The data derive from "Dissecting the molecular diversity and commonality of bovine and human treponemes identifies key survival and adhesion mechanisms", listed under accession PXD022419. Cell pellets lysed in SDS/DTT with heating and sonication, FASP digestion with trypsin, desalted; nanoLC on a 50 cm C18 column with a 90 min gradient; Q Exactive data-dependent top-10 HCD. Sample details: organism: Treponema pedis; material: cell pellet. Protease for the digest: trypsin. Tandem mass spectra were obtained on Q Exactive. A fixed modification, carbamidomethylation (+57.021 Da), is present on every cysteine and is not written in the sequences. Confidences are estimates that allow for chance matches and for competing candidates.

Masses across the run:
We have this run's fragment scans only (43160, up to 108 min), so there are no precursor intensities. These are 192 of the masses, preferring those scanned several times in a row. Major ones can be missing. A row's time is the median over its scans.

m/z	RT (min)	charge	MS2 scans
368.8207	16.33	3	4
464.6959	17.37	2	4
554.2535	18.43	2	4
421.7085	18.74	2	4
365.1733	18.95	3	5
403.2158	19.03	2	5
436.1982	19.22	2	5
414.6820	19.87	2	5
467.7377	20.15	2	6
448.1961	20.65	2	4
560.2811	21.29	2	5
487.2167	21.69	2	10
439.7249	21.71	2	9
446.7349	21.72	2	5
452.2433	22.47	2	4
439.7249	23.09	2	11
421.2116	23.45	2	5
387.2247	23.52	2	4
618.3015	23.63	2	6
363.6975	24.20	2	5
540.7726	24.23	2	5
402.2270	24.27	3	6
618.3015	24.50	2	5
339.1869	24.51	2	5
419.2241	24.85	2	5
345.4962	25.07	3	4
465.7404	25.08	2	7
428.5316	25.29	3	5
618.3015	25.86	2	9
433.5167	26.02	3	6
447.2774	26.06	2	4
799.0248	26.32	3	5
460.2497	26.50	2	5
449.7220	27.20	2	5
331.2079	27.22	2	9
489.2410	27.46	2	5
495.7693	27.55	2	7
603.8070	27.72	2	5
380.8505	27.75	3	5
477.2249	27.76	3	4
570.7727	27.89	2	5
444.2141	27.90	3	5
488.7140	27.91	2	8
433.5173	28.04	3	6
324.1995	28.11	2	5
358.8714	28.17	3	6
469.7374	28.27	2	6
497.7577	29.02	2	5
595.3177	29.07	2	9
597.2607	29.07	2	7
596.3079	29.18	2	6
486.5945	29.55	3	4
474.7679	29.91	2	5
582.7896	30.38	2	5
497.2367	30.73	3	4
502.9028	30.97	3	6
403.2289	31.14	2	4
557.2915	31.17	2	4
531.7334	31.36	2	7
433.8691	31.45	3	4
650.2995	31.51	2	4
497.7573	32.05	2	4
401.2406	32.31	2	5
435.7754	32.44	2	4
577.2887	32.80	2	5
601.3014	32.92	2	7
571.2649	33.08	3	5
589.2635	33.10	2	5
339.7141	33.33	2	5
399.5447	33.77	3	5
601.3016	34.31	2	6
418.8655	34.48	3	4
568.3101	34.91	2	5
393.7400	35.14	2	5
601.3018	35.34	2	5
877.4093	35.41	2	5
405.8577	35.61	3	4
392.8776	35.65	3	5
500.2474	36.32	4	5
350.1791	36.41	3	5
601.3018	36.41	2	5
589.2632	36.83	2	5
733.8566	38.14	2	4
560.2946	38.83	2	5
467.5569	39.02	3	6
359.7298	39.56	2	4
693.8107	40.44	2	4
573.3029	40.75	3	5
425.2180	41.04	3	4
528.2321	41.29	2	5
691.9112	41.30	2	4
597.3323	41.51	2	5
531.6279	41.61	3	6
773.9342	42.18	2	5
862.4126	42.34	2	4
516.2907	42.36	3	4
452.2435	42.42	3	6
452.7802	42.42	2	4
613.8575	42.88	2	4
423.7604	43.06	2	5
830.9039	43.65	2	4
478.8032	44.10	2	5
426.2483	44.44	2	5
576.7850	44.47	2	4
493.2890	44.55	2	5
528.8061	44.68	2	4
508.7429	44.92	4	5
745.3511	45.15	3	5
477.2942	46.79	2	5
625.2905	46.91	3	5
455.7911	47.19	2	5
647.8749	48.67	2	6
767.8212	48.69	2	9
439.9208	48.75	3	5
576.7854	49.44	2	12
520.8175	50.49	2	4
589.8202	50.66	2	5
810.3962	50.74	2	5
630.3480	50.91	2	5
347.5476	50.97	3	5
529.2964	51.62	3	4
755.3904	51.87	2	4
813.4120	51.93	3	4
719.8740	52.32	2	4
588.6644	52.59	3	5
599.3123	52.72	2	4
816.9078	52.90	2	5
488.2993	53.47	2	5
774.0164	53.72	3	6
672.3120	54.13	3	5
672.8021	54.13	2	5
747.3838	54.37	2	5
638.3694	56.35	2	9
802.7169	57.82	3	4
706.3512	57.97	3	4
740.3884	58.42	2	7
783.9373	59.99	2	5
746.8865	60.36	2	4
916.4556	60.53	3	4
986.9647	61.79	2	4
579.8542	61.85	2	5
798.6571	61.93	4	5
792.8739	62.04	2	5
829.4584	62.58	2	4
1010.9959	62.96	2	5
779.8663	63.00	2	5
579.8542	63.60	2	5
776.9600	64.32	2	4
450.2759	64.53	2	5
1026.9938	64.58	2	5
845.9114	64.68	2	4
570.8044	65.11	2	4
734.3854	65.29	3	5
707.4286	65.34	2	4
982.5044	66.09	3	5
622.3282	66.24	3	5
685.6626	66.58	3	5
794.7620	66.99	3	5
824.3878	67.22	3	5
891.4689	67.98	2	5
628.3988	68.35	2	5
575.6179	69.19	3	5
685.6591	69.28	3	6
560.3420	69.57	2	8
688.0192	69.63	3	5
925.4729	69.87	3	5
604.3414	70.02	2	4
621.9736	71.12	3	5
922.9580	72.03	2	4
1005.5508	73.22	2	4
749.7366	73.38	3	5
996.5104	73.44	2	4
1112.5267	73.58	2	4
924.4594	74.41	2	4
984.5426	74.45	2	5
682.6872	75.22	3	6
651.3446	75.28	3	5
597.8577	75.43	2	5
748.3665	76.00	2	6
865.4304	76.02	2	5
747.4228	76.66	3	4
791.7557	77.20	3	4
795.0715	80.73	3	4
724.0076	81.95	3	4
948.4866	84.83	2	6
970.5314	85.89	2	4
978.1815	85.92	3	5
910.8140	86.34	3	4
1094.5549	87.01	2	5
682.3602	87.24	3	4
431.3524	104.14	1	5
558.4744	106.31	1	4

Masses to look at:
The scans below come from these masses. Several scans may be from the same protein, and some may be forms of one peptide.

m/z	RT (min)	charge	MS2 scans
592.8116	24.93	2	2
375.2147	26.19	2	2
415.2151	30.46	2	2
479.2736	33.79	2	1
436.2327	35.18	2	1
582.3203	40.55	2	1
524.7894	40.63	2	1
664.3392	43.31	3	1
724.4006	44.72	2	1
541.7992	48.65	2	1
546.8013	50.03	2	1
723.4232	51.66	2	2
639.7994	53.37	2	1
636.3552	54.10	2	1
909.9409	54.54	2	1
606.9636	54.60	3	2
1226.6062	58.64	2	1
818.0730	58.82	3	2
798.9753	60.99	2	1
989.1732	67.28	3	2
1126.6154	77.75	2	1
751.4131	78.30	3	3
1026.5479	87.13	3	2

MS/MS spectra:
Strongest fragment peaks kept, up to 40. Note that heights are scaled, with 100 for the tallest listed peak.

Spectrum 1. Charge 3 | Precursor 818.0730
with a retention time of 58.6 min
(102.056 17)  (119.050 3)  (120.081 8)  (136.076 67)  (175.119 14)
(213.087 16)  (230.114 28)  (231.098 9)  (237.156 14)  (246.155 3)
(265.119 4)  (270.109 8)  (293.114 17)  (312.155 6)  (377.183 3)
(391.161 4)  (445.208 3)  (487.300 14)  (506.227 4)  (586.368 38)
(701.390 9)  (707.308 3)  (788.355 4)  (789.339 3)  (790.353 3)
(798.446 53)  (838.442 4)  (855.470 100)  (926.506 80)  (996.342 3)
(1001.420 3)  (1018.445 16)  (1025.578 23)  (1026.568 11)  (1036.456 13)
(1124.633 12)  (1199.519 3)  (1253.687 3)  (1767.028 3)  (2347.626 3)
Annotation:
- 175.119: y1 +R
- 246.155: y2 +A
- 487.300: y4 +LQ
- 586.368: y5 +V
- 701.390: y6 +D
- 798.446: y7 +P
- 855.470: y8 +G
- 926.506: y9 +A
- 1025.578: y10 +V
- 1124.633: y11 +V
- 1253.687: y12 +E
- 230.114: b2 +TQ
- 377.183: b3 +F
- 506.227: b4 +E
- 707.308: b6 +NS
- 1036.456: b9 +VTE
- 1199.519: b10 +Y
- 838.442: y8-NH3
- 213.087: b2-NH3
- 788.355: b7-H2O
- 789.339: b7-NH3
- 1018.445: b9-H2O
- 231.098: int. TE
- 265.119: int. EY-CO
- 270.109: int. GPD
- 293.114: int. EY
- 312.155: int. PDV
- 391.161: int. FEN
- 102.056: imm(E)
- 120.081: imm(F)
- 136.076: imm(Y)
Peptide call: TQFENSVTEYEVVAGPDVLQAR - 0.99
From: Putative sulfonate/nitrate transport systemsubstrate-binding protein (TPE_0913, S6A889, Treponema pedis)

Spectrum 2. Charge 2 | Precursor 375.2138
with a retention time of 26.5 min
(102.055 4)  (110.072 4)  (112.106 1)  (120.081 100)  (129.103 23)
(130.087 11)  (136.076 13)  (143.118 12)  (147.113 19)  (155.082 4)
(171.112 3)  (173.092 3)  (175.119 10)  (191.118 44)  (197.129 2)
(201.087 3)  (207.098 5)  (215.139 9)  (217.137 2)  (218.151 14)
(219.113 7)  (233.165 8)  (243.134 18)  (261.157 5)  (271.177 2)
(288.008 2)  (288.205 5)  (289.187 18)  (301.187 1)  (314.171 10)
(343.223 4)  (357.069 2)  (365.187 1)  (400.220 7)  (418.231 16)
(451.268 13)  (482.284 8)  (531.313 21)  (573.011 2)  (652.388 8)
Annotation:
- 147.113: y1 +K
- 218.151: y2 +A
- 289.187: y3 +A
- 418.231: y4 +E
- 531.313: y5 +I
- 219.113: b2 +AF
- 129.103: y1-H2O
- 130.087: y1-NH3
- 271.177: y3-H2O
- 400.220: y4-H2O
- 191.118: a2
- 173.092: int. EA-CO
- 201.087: int. EA
- 215.139: int. IE-CO
- 243.134: int. IE
- 314.171: int. IEA
- 102.055: imm(E)
- 120.081: imm(F)
Peptide call: AFIEAAK - 0.98
From: Putative sulfonate/nitrate transport systemsubstrate-binding protein (TPE_0913, S6A889, Treponema pedis)

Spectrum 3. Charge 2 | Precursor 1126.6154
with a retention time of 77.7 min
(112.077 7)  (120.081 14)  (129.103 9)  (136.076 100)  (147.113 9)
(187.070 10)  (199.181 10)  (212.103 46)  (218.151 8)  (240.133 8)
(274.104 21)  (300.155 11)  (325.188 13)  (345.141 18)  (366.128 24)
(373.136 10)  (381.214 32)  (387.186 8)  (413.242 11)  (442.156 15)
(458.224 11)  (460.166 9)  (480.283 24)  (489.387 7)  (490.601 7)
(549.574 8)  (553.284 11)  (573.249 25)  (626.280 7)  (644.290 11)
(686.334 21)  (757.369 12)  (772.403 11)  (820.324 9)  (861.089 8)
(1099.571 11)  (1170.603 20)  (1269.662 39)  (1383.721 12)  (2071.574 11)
Annotation:
- 147.113: y1 +K
- 218.151: y2 +A
- 381.214: y3 +Y
- 480.283: y4 +V
- 1099.571: y10
- 1170.603: y11 +A
- 1269.662: y12 +V
- 686.334: b7
- 129.103: y1-H2O
- 199.181: a2
- 187.070: int. GE
- 274.104: int. SGE
- 300.155: int. ADI
- 345.141: int. SGEA
- 373.136: int. GEAD
- 387.186: int. LSGE
- 413.242: int. DIAI
- 120.081: imm(F)
- 136.076: imm(Y)
Peptide call: ILSGEADIAIVATNFASVVYAK - 0.90
From: Putative sulfonate/nitrate transport systemsubstrate-binding protein (TPE_0913, S6A889, Treponema pedis)

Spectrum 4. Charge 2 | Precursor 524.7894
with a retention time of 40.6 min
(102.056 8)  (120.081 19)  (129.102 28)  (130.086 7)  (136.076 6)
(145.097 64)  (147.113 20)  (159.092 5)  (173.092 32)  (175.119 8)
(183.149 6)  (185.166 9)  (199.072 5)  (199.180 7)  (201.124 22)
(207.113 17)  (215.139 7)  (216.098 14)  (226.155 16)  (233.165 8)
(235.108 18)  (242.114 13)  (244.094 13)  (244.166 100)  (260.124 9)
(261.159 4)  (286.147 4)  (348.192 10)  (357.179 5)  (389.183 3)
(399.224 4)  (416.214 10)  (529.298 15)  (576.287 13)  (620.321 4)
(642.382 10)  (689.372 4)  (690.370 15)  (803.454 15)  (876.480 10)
Annotation:
- 147.113: y1 +K
- 244.166: y2 +P
- 416.214: y4 +GD
- 529.298: y5 +L
- 642.382: y6 +I
- 876.480: y8 +SF
- 173.092: b2 +TA
- 260.124: b3 +S
- 129.102: y1-H2O
- 130.086: y1-NH3
- 226.155: y2-H2O
- 242.114: b3-H2O
- 389.183: b4-H2O
- 145.097: a2
- 207.113: int. SF-CO
- 233.165: int. FI-CO
- 235.108: int. SF
- 261.159: int. FI
- 348.192: int. SFI
- 399.224: int. ILGD
- 120.081: imm(F)
Peptide call: TASFILGDPK - 0.99
From: Alanine--tRNA ligase (alaS, S6A904, Treponema pedis)

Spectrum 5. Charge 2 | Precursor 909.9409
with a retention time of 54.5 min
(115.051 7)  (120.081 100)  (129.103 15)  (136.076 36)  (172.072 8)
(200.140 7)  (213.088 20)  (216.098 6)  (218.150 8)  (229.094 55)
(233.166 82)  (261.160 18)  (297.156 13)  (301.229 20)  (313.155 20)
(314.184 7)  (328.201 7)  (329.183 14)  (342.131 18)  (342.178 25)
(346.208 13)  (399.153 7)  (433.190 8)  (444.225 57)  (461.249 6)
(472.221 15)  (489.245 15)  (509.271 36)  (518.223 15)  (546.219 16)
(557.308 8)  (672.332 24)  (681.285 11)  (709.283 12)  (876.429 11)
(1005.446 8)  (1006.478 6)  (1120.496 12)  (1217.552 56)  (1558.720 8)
Annotation:
- 218.150: y2 +AK
- 346.208: y3 +Q
- 509.271: y4 +Y
- 672.332: y5 +Y
- 876.429: y7 +GF
- 1120.496: y9 +DE
- 1217.552: y10 +P
- 1558.720: y14
- 261.160: b2 +FI
- 489.245: b5 +GGN
- 129.103: y1-H2O
- 200.140: y2-H2O
- 328.201: y3-H2O
- 329.183: y3-NH3
- 472.221: b5-NH3
- 233.166: a2
- 461.249: a5
- 115.051: int. GG
- 172.072: int. GN
- 213.088: int. PD
- 229.094: int. GGN
- 342.131: int. PDE
- 342.178: int. IGGN
- 399.153: int. PDEG
- 546.219: int. PDEGF
- 709.283: int. PDEGFY
- 120.081: imm(F)
- 136.076: imm(Y)
Peptide call: FIGGNLPDEGFYYQAK - 0.99
From: Putative sulfonate/nitrate transport systemsubstrate-binding protein (TPE_0913, S6A889, Treponema pedis)

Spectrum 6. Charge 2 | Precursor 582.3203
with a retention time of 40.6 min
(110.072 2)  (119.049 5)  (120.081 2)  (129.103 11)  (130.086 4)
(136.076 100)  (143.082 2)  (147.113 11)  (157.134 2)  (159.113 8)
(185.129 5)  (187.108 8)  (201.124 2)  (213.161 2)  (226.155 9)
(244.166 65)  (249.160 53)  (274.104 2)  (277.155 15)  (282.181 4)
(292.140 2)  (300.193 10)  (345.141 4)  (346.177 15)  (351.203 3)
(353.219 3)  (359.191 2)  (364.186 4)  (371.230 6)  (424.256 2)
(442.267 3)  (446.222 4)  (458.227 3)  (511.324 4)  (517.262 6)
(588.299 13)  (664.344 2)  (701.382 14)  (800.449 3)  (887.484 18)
Annotation:
- 147.113: y1 +K
- 244.166: y2 +P
- 359.191: y3 +D
- 446.222: y4 +S
- 517.262: y5 +A
- 588.299: y6 +A
- 701.382: y7 +L
- 800.449: y8 +V
- 887.484: y9 +S
- 277.155: b2 +YL
- 364.186: b3 +S
- 129.103: y1-H2O
- 130.086: y1-NH3
- 226.155: y2-H2O
- 346.177: b3-H2O
- 249.160: a2
- 143.082: int. AA
- 157.134: int. LA-CO
- 159.113: int. SV-CO
- 185.129: int. LA
- 187.108: int. SV
- 201.124: int. LS
- 213.161: int. VL
- 274.104: int. ASD
- 282.181: int. LSV-H2O
- 300.193: int. LSV
- 345.141: int. AASD
- 371.230: int. SVLA
- 136.076: imm(Y)
Peptide call: YLSVLAASDPK - 0.99
From: Putative sulfonate/nitrate transport systemsubstrate-binding protein (TPE_0913, S6A889, Treponema pedis)

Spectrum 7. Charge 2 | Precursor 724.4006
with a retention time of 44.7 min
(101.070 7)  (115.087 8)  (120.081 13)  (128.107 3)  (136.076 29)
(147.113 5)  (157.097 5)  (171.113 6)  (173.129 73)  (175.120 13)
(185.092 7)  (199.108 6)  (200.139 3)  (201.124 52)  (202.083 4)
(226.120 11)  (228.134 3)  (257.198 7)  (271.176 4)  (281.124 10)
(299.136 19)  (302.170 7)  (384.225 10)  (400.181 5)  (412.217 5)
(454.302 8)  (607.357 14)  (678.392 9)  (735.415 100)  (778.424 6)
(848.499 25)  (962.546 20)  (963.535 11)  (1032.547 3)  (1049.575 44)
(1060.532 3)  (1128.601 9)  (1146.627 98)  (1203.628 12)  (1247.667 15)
Annotation:
- 175.120: y1 +R
- 607.357: y5
- 678.392: y6 +A
- 735.415: y7 +G
- 848.499: y8 +I
- 962.546: y9 +N
- 1049.575: y10 +S
- 1146.627: y11 +P
- 1247.667: y12 +T
- 201.124: b2 +TV
- 302.170: b3 +T
- 271.176: y2-NH3
- 1032.547: y10-NH3
- 1128.601: y11-H2O
- 173.129: a2
- 157.097: int. PS-CO
- 171.113: int. IG
- 185.092: int. PS
- 199.108: int. TP
- 200.139: int. NI-CO
- 202.083: int. SN
- 228.134: int. NI
- 281.124: int. PSN-H2O
- 299.136: int. PSN
- 400.181: int. TPSN
- 412.217: int. PSNI
- 136.076: imm(Y)
Peptide call: TVTPSNIGAGYVLR - 0.99
From: Alanine--tRNA ligase (alaS, S6A904, Treponema pedis)

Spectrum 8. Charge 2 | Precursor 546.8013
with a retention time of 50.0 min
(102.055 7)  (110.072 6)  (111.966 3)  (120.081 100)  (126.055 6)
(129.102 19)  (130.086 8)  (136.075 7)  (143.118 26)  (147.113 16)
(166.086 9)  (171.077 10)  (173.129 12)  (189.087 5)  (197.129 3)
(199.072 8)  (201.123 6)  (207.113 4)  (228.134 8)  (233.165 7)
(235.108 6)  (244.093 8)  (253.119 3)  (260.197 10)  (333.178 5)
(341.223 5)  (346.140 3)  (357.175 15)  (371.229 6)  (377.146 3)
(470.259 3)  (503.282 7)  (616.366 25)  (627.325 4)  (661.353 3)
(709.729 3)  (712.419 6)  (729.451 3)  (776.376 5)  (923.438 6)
Annotation:
- 147.113: y1 +K
- 260.197: y2 +L
- 503.282: y4 +NE
- 616.366: y5 +L
- 729.451: y6 +I
- 129.102: y1-H2O
- 130.086: y1-NH3
- 371.229: y3-H2O
- 712.419: y6-NH3
- 199.072: b2-H2O
- 346.140: b3-H2O
- 102.055: a1
- 189.087: a2
- 207.113: int. SF-CO
- 228.134: int. LN
- 235.108: int. SF
- 244.093: int. NE
- 357.175: int. LNE
- 470.259: int. ILNE
- 120.081: imm(F)
Peptide call: ESFILNELK - 0.99
From: Alanine--tRNA ligase (alaS, S6A904, Treponema pedis)

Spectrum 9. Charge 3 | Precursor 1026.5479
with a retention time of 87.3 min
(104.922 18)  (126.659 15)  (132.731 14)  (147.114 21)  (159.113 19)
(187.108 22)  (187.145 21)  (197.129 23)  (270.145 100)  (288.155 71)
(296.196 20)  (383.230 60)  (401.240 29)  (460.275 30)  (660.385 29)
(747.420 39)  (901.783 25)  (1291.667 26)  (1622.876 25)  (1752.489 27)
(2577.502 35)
Annotation:
- 147.114: y1 +K
- 460.275: y4 +AEL
- 660.385: y6 +SI
- 747.420: y7 +S
- 1291.667: y12
- 187.108: b2 +SV
- 288.155: b3 +T
- 401.240: b4 +L
- 270.145: b3-H2O
- 383.230: b4-H2O
- 159.113: a2
- 197.129: int. PV
- 296.196: int. PVV
Peptide call: SVTLIAPVVWGNLYCITSENISSIAELK - 0.90
From: Putative sulfonate/nitrate transport systemsubstrate-binding protein (TPE_0913, S6A889, Treponema pedis)

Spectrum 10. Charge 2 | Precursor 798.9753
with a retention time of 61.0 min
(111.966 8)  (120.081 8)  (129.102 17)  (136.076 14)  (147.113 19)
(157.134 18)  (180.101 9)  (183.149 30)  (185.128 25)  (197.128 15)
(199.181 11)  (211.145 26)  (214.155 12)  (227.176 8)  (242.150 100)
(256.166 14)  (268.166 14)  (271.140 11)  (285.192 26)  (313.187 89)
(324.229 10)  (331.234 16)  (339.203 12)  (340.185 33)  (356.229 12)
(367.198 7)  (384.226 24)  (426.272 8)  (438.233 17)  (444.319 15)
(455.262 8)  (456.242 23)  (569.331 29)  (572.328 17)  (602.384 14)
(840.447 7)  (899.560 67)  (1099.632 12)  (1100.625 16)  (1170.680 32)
Annotation:
- 147.113: y1 +K
- 331.234: y3 +LA
- 444.319: y4 +I
- 602.384: y6 +SA
- 899.560: y9 +PSL
- 1099.632: y11 +AE
- 1170.680: y12 +A
- 242.150: b3 +AGI
- 313.187: b4 +A
- 426.272: b5 +I
- 129.102: y1-H2O
- 214.155: a3
- 285.192: a4
- 157.134: int. IA-CO
- 185.128: int. IA
- 199.181: int. IL-CO
- 227.176: int. IL
- 256.166: int. AIA
- 456.242: int. PSLSA
- 569.331: int. PSLSAI
Peptide call: AGIAIAAEPSLSAILAK picked at isotope +1 - 0.99
From: Putative sulfonate/nitrate transport systemsubstrate-binding protein (TPE_0913, S6A889, Treponema pedis)

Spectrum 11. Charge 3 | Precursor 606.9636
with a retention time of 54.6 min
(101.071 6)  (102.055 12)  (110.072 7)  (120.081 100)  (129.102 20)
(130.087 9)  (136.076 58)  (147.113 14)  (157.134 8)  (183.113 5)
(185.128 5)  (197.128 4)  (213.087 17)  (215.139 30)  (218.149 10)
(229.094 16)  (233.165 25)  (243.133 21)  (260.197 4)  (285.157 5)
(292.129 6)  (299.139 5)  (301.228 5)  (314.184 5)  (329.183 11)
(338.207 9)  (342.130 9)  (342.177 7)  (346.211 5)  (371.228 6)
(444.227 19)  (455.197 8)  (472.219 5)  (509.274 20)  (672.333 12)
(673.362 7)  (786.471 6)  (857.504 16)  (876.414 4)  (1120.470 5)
Same neutral mass as scan 5, at another charge and at about the same time. Recurring here: scan 5's y2, y3, y4, y5 and y7.
Annotation:
- 147.113: y1 +K
- 218.149: y2 +A
- 346.211: y3 +Q
- 509.274: y4 +Y
- 672.333: y5 +Y
- 876.414: y7 +GF
- 129.102: y1-H2O
- 130.087: y1-NH3
- 329.183: y3-NH3
- 472.219: b5-NH3
- 233.165: a2
- 213.087: int. PD
- 229.094: int. GGN
- 285.157: int. GNL
- 292.129: int. YQ
- 342.130: int. PDE
- 342.177: int. IGGN
- 101.071: imm(Q)
- 102.055: imm(E)
- 120.081: imm(F)
- 136.076: imm(Y)
Peptide call: FIGGNLPDEGFYYQAK - 0.90
From: Putative sulfonate/nitrate transport systemsubstrate-binding protein (TPE_0913, S6A889, Treponema pedis)

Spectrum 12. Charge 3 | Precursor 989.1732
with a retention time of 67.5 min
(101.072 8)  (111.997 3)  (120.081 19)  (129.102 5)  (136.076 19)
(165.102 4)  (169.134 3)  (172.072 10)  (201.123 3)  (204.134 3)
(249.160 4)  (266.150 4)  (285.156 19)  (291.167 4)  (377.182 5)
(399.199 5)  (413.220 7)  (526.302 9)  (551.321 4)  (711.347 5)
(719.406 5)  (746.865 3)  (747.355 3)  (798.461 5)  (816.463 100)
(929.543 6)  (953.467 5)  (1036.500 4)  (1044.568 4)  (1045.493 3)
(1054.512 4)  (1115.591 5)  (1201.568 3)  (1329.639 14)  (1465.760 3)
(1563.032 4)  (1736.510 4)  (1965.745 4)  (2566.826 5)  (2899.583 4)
Annotation:
- 204.134: y2 +GK
- 291.167: y3 +S
- 551.321: y5 +FL
- 719.406: y7 +PA
- 816.463: y8 +P
- 929.543: y9 +I
- 1044.568: y10 +D
- 1115.591: y11 +A
- 172.072: b2 +NG
- 285.156: b3 +L
- 399.199: b4 +N
- 953.467: b9
- 1054.512: b10 +T
- 1201.568: b11 +F
- 1329.639: b12 +Q
- 746.865: b13²⁺ +Y
- 129.102: y1-H2O
- 798.461: y8-H2O
- 1036.500: b10-H2O
- 201.123: int. VT
- 266.150: int. PPA
- 377.182: int. TFQ
- 413.220: int. PPAF
- 526.302: int. PPAFL
- 101.072: imm(Q)
- 120.081: imm(F)
- 136.076: imm(Y)
Peptide call: NGLNPDKDVTFQYLSSAADIPPAFLSGK - 0.99
From: Putative sulfonate/nitrate transport systemsubstrate-binding protein (TPE_0913, S6A889, Treponema pedis)

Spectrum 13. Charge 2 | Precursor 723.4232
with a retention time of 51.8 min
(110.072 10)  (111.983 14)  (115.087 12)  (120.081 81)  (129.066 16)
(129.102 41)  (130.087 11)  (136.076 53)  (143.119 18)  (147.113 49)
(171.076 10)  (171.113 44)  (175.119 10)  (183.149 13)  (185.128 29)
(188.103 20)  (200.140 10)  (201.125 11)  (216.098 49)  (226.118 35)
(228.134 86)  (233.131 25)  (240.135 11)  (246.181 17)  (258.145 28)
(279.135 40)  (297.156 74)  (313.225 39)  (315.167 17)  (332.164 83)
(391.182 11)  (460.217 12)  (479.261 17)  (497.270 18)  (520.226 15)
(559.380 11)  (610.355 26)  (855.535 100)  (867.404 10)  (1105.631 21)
Annotation:
- 147.113: y1 +K
- 246.181: y2 +V
- 559.380: y5 +SLI
- 855.535: y8 +PQA
- 1105.631: y10 +SY
- 171.113: b2 +LG
- 228.134: b3 +G
- 129.102: y1-H2O
- 130.087: y1-NH3
- 143.119: a2
- 200.140: a3
- 240.135: int. GLS-H2O
- 258.145: int. GLS
- 297.156: int. PQA
- 315.167: int. GGLS
- 460.217: int. YPQA
- 497.270: int. PQASL
- 610.355: int. PQASLI
- 136.076: imm(Y)
Peptide call: LGGLSYPQASLIVK - 0.99
From: Putative sulfonate/nitrate transport systemsubstrate-binding protein (TPE_0913, S6A889, Treponema pedis)

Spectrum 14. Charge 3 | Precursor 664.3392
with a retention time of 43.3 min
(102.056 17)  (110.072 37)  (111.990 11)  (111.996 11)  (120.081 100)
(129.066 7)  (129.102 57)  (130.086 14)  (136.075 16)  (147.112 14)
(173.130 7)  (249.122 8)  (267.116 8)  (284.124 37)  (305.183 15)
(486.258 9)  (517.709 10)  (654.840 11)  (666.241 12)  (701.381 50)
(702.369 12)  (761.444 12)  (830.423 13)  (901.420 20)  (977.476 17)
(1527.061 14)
Annotation:
- 147.112: y1 +K
- 305.183: y3 +SA
- 701.381: y7
- 830.423: y8 +E
- 977.476: y9 +F
- 486.258: b4
- 901.420: b8
- 129.102: y1-H2O
- 130.086: y1-NH3
- 284.124: int. PAD
- 102.056: imm(E)
- 120.081: imm(F)
Peptide call: LKEDGTQEIFEPADISAK - 0.90
From: Glycoprotease (TPE_2212, S6A4R2, Treponema pedis)

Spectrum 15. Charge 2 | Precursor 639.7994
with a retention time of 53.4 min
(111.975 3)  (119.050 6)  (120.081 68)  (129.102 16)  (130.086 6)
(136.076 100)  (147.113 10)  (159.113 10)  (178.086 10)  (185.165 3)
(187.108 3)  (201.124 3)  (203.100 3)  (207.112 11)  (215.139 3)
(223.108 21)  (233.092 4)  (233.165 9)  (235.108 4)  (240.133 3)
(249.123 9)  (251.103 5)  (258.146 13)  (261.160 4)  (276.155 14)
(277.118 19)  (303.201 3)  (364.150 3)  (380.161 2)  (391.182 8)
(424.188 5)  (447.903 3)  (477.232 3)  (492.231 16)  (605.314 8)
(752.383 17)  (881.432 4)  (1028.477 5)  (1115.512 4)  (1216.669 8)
Annotation:
- 147.113: y1 +K
- 276.155: y2 +E
- 391.182: y3 +D
- 492.231: y4 +T
- 605.314: y5 +L
- 752.383: y6 +F
- 881.432: y7 +E
- 251.103: b2 +YS
- 129.102: y1-H2O
- 130.086: y1-NH3
- 258.146: y2-H2O
- 233.092: b2-H2O
- 380.161: b3-H2O
- 223.108: a2
- 207.112: int. SF-CO
- 215.139: int. LT
- 233.165: int. FL-CO
- 235.108: int. SF
- 249.123: int. FE-CO
- 261.160: int. FL
- 277.118: int. FE
- 364.150: int. SFE
- 424.188: int. FEF
- 477.232: int. FLTD
- 120.081: imm(F)
- 136.076: imm(Y)
Peptide call: YSFEFLTDEK - 0.99
From: Alanine--tRNA ligase (alaS, S6A904, Treponema pedis)

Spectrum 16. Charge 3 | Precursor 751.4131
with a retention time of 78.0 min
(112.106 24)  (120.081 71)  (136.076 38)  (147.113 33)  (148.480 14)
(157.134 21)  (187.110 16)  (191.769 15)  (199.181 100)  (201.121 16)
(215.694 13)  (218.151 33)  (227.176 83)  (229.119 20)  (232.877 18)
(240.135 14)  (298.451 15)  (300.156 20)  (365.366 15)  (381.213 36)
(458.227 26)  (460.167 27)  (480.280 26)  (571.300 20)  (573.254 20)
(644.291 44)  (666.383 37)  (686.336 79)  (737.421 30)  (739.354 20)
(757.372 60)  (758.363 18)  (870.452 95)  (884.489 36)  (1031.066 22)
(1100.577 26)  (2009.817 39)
The same neutral mass as scan 3, in a different charge state and at about the same time. The peaks in common include scan 3's b7, y1, y2, y3 and y4.
Annotation:
- 147.113: y1 +K
- 218.151: y2 +A
- 381.213: y3 +Y
- 480.280: y4 +V
- 666.383: y6 +SV
- 737.421: y7 +A
- 884.489: y8 +F
- 227.176: b2 +IL
- 686.336: b7
- 870.452: b9 +IA
- 201.121: y2-NH3
- 199.181: a2
- 229.119: int. DI
- 300.156: int. ADI
- 120.081: imm(F)
- 136.076: imm(Y)
Peptide call: ILSGEADIAIVATNFASVVYAK - 0.98
From: Putative sulfonate/nitrate transport systemsubstrate-binding protein (TPE_0913, S6A889, Treponema pedis)

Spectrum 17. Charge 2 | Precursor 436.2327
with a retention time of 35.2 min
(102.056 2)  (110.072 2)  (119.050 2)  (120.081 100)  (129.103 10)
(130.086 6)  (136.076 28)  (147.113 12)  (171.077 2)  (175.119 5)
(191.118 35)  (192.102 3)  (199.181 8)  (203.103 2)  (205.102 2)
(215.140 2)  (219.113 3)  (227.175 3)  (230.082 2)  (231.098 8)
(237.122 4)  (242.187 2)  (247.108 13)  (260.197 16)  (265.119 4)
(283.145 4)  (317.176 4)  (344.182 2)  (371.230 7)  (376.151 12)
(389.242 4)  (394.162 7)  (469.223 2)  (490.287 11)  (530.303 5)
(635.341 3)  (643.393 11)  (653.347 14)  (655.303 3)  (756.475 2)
Annotation:
- 147.113: y1 +K
- 260.197: y2 +L
- 389.242: y3 +E
- 490.287: y4 +T
- 653.347: y5 +Y
- 219.113: b2 +AF
- 129.103: y1-H2O
- 130.086: y1-NH3
- 242.187: y2-H2O
- 371.230: y3-H2O
- 635.341: y5-H2O
- 191.118: a2
- 203.103: int. TE-CO
- 231.098: int. TE
- 237.122: int. YT-CO
- 247.108: int. YT-H2O
- 265.119: int. YT
- 344.182: int. TEL
- 376.151: int. YTE-H2O
- 394.162: int. YTE
- 102.056: imm(E)
- 120.081: imm(F)
- 136.076: imm(Y)
Peptide call: AFYTELK - 0.99
From: Alanine--tRNA ligase (alaS, S6A904, Treponema pedis)

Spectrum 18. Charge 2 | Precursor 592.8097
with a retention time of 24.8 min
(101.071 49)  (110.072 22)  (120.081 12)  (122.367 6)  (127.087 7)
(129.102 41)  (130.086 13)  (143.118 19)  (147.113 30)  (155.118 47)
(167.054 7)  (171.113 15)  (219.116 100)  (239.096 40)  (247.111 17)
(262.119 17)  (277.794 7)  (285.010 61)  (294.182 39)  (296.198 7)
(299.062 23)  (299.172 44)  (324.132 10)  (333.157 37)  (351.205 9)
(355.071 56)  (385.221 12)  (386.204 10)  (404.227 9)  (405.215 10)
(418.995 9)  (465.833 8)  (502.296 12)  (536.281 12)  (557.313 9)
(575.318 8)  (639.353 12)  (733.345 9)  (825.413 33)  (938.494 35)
Annotation:
- 147.113: y1 +K
- 502.296: y4 +VQQ
- 639.353: y5 +H
- 825.413: y7 +GE
- 938.494: y8 +L
- 247.111: b2 +M[+15.9949]V
- 129.102: y1-H2O
- 130.086: y1-NH3
- 386.204: y3-NH3
- 296.198: b3-CH4SO
- 333.157: b6-H2O²⁺
- 219.116: a2
- 101.071: imm(Q)
- 110.072: imm(H)
Peptide call: M[+15.9949]VLGEHVQQK - 0.99
From: Alanine--tRNA ligase (alaS, S6A904, Treponema pedis)

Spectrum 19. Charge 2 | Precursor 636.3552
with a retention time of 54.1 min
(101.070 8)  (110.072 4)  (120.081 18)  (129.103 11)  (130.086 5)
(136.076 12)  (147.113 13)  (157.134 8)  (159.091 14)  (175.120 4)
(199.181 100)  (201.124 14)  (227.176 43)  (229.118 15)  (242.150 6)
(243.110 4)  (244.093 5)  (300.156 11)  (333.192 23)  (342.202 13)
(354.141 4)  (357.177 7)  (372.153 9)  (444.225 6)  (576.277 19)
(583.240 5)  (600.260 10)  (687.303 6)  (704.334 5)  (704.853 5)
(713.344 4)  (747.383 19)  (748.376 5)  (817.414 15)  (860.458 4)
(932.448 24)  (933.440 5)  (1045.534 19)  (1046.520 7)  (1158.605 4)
Annotation:
- 147.113: y1 +K
- 333.192: y2 +W
- 576.277: y4 +NE
- 704.334: y5 +Q
- 817.414: y6 +I
- 932.448: y7 +D
- 1045.534: y8 +I
- 1158.605: y9 +L
- 227.176: b2 +IL
- 129.103: y1-H2O
- 130.086: y1-NH3
- 444.225: y3-H2O
- 687.303: y5-NH3
- 199.181: a2
- 201.124: int. ID-CO
- 229.118: int. ID
- 242.150: int. IQ
- 243.110: int. QN
- 244.093: int. NE
- 342.202: int. LID
- 354.141: int. QNE-H2O
- 357.177: int. DIQ
- 372.153: int. QNE
- 101.070: imm(Q)
- 159.091: imm(W)
Peptide call: ILIDIQNEWK - 0.99
From: Putative sulfonate/nitrate transport systemsubstrate-binding protein (TPE_0913, S6A889, Treponema pedis)

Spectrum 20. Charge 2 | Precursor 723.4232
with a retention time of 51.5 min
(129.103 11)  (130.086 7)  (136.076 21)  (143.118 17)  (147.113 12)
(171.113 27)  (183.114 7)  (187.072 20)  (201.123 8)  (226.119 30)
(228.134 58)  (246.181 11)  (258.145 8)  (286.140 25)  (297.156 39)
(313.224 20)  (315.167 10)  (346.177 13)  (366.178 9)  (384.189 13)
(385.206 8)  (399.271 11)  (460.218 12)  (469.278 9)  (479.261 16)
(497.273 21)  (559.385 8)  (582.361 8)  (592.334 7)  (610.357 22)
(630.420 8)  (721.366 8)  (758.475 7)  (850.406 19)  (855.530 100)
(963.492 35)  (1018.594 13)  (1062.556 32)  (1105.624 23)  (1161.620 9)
The same precursor as scan 13 and at about the same time. Shared peaks include scan 13's b2, b3, y1, y2, y5, y8 and y10.
Annotation:
- 147.113: y1 +K
- 246.181: y2 +V
- 559.385: y5 +SLI
- 630.420: y6 +A
- 758.475: y7 +Q
- 855.530: y8 +P
- 1018.594: y9 +Y
- 1105.624: y10 +S
- 171.113: b2 +LG
- 228.134: b3 +G
- 129.103: y1-H2O
- 130.086: y1-NH3
- 143.118: a2
- 183.114: int. LS-H2O
- 201.123: int. LS
- 226.119: int. PQ
- 258.145: int. GLS
- 297.156: int. PQA
- 315.167: int. GGLS
- 384.189: int. PQAS
- 460.218: int. YPQA
- 497.273: int. PQASL
- 610.357: int. PQASLI
- 136.076: imm(Y)
Peptide call: LGGLSYPQASLIVK - 0.99
From: Putative sulfonate/nitrate transport systemsubstrate-binding protein (TPE_0913, S6A889, Treponema pedis)
Likely co-fragmented peptide: GEVVVIEENFGVR, charge 2, m/z 723.88; its peaks: b2 187.072, b3 286.140, b4 385.206, y6 721.366, y7 850.406, y8 963.492, y9 1062.556, y10 1161.620

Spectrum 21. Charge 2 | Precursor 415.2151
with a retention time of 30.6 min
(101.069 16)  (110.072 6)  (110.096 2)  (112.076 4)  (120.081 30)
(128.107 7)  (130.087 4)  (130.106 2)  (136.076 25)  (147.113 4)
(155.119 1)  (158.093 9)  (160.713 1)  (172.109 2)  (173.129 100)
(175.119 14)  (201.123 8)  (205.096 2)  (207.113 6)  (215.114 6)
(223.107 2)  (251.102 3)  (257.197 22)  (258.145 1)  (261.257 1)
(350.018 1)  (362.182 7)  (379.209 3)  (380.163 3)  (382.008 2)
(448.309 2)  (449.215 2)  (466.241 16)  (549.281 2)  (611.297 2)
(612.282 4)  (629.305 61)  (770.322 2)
Annotation:
- 175.119: y1 +R
- 379.209: y3 +FG
- 466.241: y4 +S
- 629.305: y5 +Y
- 201.123: b2 +TV
- 158.093: y1-NH3
- 215.114: y2-NH3
- 362.182: y3-NH3
- 449.215: y4-NH3
- 611.297: y5-H2O
- 612.282: y5-NH3
- 173.129: a2
- 205.096: int. FG
- 223.107: int. YS-CO
- 251.102: int. YS
- 120.081: imm(F)
- 136.076: imm(Y)
Peptide call: TVYSFGR - 0.98
From: Putative sulfonate/nitrate transport systemsubstrate-binding protein (TPE_0913, S6A889, Treponema pedis)

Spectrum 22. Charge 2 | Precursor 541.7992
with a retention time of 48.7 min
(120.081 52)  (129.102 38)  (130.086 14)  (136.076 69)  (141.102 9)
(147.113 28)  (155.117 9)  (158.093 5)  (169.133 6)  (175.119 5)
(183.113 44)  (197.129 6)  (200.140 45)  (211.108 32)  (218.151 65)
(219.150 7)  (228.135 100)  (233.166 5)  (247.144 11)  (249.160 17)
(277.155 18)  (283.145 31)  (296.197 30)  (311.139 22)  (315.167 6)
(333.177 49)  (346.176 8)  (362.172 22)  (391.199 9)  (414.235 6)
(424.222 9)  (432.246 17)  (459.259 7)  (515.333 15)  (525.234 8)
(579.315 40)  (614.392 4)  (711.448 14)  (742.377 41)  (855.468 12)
Annotation:
- 147.113: y1 +K
- 218.151: y2 +A
- 333.177: y3 +D
- 432.246: y4 +V
- 579.315: y5 +F
- 742.377: y6 +Y
- 855.468: y7 +I
- 228.135: b2 +LN
- 129.102: y1-H2O
- 130.086: y1-NH3
- 315.167: y3-H2O
- 414.235: y4-H2O
- 211.108: b2-NH3
- 200.140: a2
- 219.150: int. FV-CO
- 247.144: int. FV
- 249.160: int. IY-CO
- 277.155: int. IY
- 283.145: int. YF-CO
- 311.139: int. YF
- 362.172: int. FVD
- 391.199: int. NIY
- 424.222: int. IYF
- 525.234: int. YFVD
- 120.081: imm(F)
- 136.076: imm(Y)
Peptide call: LNIYFVDAK - 0.99
From: Putative sulfonate/nitrate transport systemsubstrate-binding protein (TPE_0913, S6A889, Treponema pedis)

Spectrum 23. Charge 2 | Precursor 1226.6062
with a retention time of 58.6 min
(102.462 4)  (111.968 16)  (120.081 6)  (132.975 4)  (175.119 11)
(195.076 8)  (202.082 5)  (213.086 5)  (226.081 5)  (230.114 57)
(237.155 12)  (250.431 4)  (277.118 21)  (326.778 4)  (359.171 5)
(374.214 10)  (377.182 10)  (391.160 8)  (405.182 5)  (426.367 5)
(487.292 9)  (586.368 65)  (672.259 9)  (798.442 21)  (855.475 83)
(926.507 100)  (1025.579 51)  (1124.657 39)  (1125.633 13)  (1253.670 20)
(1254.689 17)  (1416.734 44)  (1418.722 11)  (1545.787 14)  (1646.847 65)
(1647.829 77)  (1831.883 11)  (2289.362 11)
Same neutral mass as scan 1, at another charge and at about the same time. The peaks in common include that scan's y4, y5, y7, y8, y9, y10, y11 and y12.
Annotation:
- 175.119: y1 +R
- 374.214: y3 +QA
- 487.292: y4 +L
- 586.368: y5 +V
- 798.442: y7 +PD
- 855.475: y8 +G
- 926.507: y9 +A
- 1025.579: y10 +V
- 1124.657: y11 +V
- 1253.670: y12 +E
- 1416.734: y13 +Y
- 1545.787: y14 +E
- 1646.847: y15 +T
- 230.114: b2 +TQ
- 377.182: b3 +F
- 213.086: b2-NH3
- 359.171: b3-H2O
- 202.082: int. NS
- 277.118: int. FE
- 391.160: int. FEN
- 120.081: imm(F)
Peptide call: TQFENSVTEYEVVAGPDVLQAR - 0.99
From: Putative sulfonate/nitrate transport systemsubstrate-binding protein (TPE_0913, S6A889, Treponema pedis)

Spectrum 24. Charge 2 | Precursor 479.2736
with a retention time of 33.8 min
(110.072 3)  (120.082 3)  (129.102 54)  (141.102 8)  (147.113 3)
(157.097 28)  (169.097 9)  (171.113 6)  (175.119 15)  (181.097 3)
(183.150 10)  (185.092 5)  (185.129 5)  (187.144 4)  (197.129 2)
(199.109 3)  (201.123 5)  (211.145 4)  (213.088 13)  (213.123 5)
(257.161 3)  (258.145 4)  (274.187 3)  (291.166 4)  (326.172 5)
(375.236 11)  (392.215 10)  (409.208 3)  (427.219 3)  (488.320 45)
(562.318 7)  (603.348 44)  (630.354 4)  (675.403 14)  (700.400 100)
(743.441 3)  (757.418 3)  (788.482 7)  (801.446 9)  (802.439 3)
Annotation:
- 175.119: y1 +R
- 274.187: y2 +V
- 375.236: y3 +T
- 488.320: y4 +L
- 603.348: y5 +D
- 700.400: y6 +P
- 801.446: y7 +T
- 157.097: b2 +GV
- 258.145: b3 +T
- 257.161: y2-NH3
- 129.102: a2
- 171.113: int. TP-CO
- 181.097: int. TP-H2O
- 185.092: int. PD-CO
- 199.109: int. TP
- 201.123: int. VT
- 213.088: int. PD
- 326.172: int. PDL
- 427.219: int. TPDL
Peptide call: GVTPDLTVR - 0.99
From: Putative sulfonate/nitrate transport systemsubstrate-binding protein (TPE_0913, S6A889, Treponema pedis)
Likely co-fragmented peptide: APIIAVTGSK, charge 2, m/z 478.79; its peaks: y1 147.113, b2 169.097, y3 291.166, y4 392.215, y6 562.318, y7 675.403

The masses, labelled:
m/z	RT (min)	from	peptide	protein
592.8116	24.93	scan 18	M[+15.9949]VLGEHVQQK	alaS
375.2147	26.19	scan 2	AFIEAAK	Putative sulfonate/nitrate transport systemsubstrate-binding protein (S6A889)
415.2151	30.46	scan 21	TVYSFGR	Putative sulfonate/nitrate transport systemsubstrate-binding protein (S6A889)
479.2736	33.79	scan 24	GVTPDLTVR	Putative sulfonate/nitrate transport systemsubstrate-binding protein (S6A889)
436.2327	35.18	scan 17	AFYTELK	alaS
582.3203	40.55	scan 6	YLSVLAASDPK	Putative sulfonate/nitrate transport systemsubstrate-binding protein (S6A889)
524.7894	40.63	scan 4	TASFILGDPK	alaS
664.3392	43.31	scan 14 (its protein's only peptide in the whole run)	LKEDGTQEIFEPADISAK	Glycoprotease (S6A4R2) (rests on one peptide)
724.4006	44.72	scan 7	TVTPSNIGAGYVLR	alaS
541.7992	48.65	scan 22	LNIYFVDAK	Putative sulfonate/nitrate transport systemsubstrate-binding protein (S6A889)
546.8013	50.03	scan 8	ESFILNELK	alaS
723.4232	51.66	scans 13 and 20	LGGLSYPQASLIVK	Putative sulfonate/nitrate transport systemsubstrate-binding protein (S6A889)
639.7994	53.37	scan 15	YSFEFLTDEK	alaS
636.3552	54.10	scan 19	ILIDIQNEWK	Putative sulfonate/nitrate transport systemsubstrate-binding protein (S6A889)
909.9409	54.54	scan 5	FIGGNLPDEGFYYQAK	Putative sulfonate/nitrate transport systemsubstrate-binding protein (S6A889)
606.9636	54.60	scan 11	FIGGNLPDEGFYYQAK	Putative sulfonate/nitrate transport systemsubstrate-binding protein (S6A889)
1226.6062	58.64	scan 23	TQFENSVTEYEVVAGPDVLQAR	Putative sulfonate/nitrate transport systemsubstrate-binding protein (S6A889)
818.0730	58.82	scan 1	TQFENSVTEYEVVAGPDVLQAR	Putative sulfonate/nitrate transport systemsubstrate-binding protein (S6A889)
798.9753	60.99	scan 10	AGIAIAAEPSLSAILAK picked at isotope +1	Putative sulfonate/nitrate transport systemsubstrate-binding protein (S6A889)
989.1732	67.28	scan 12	NGLNPDKDVTFQYLSSAADIPPAFLSGK	Putative sulfonate/nitrate transport systemsubstrate-binding protein (S6A889)
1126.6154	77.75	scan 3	ILSGEADIAIVATNFASVVYAK	Putative sulfonate/nitrate transport systemsubstrate-binding protein (S6A889)
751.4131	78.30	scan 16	ILSGEADIAIVATNFASVVYAK	Putative sulfonate/nitrate transport systemsubstrate-binding protein (S6A889)
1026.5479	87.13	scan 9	SVTLIAPVVWGNLYCITSENISSIAELK	Putative sulfonate/nitrate transport systemsubstrate-binding protein (S6A889)

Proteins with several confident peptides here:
- Scans 1, 2, 3, 5, 6, 9, 10, 11, 12, 13, 16, 19, 20, 21, 22, 23 and 24: 13 peptides of Putative sulfonate/nitrate transport systemsubstrate-binding protein (TPE_0913, S6A889, Treponema pedis). These scans cover residues 46-89, 92-119, 122-137, 143-187, 193-202, 205-218, 231-237, 273-281 and 290-316 of its 316 residues.
- Scans 4, 7, 8, 15, 17 and 18: 6 peptides of Alanine--tRNA ligase (alaS, S6A904, Treponema pedis). These scans cover residues 107-116, 289-312, 345-351, 354-362 and 475-484 of its 599 residues.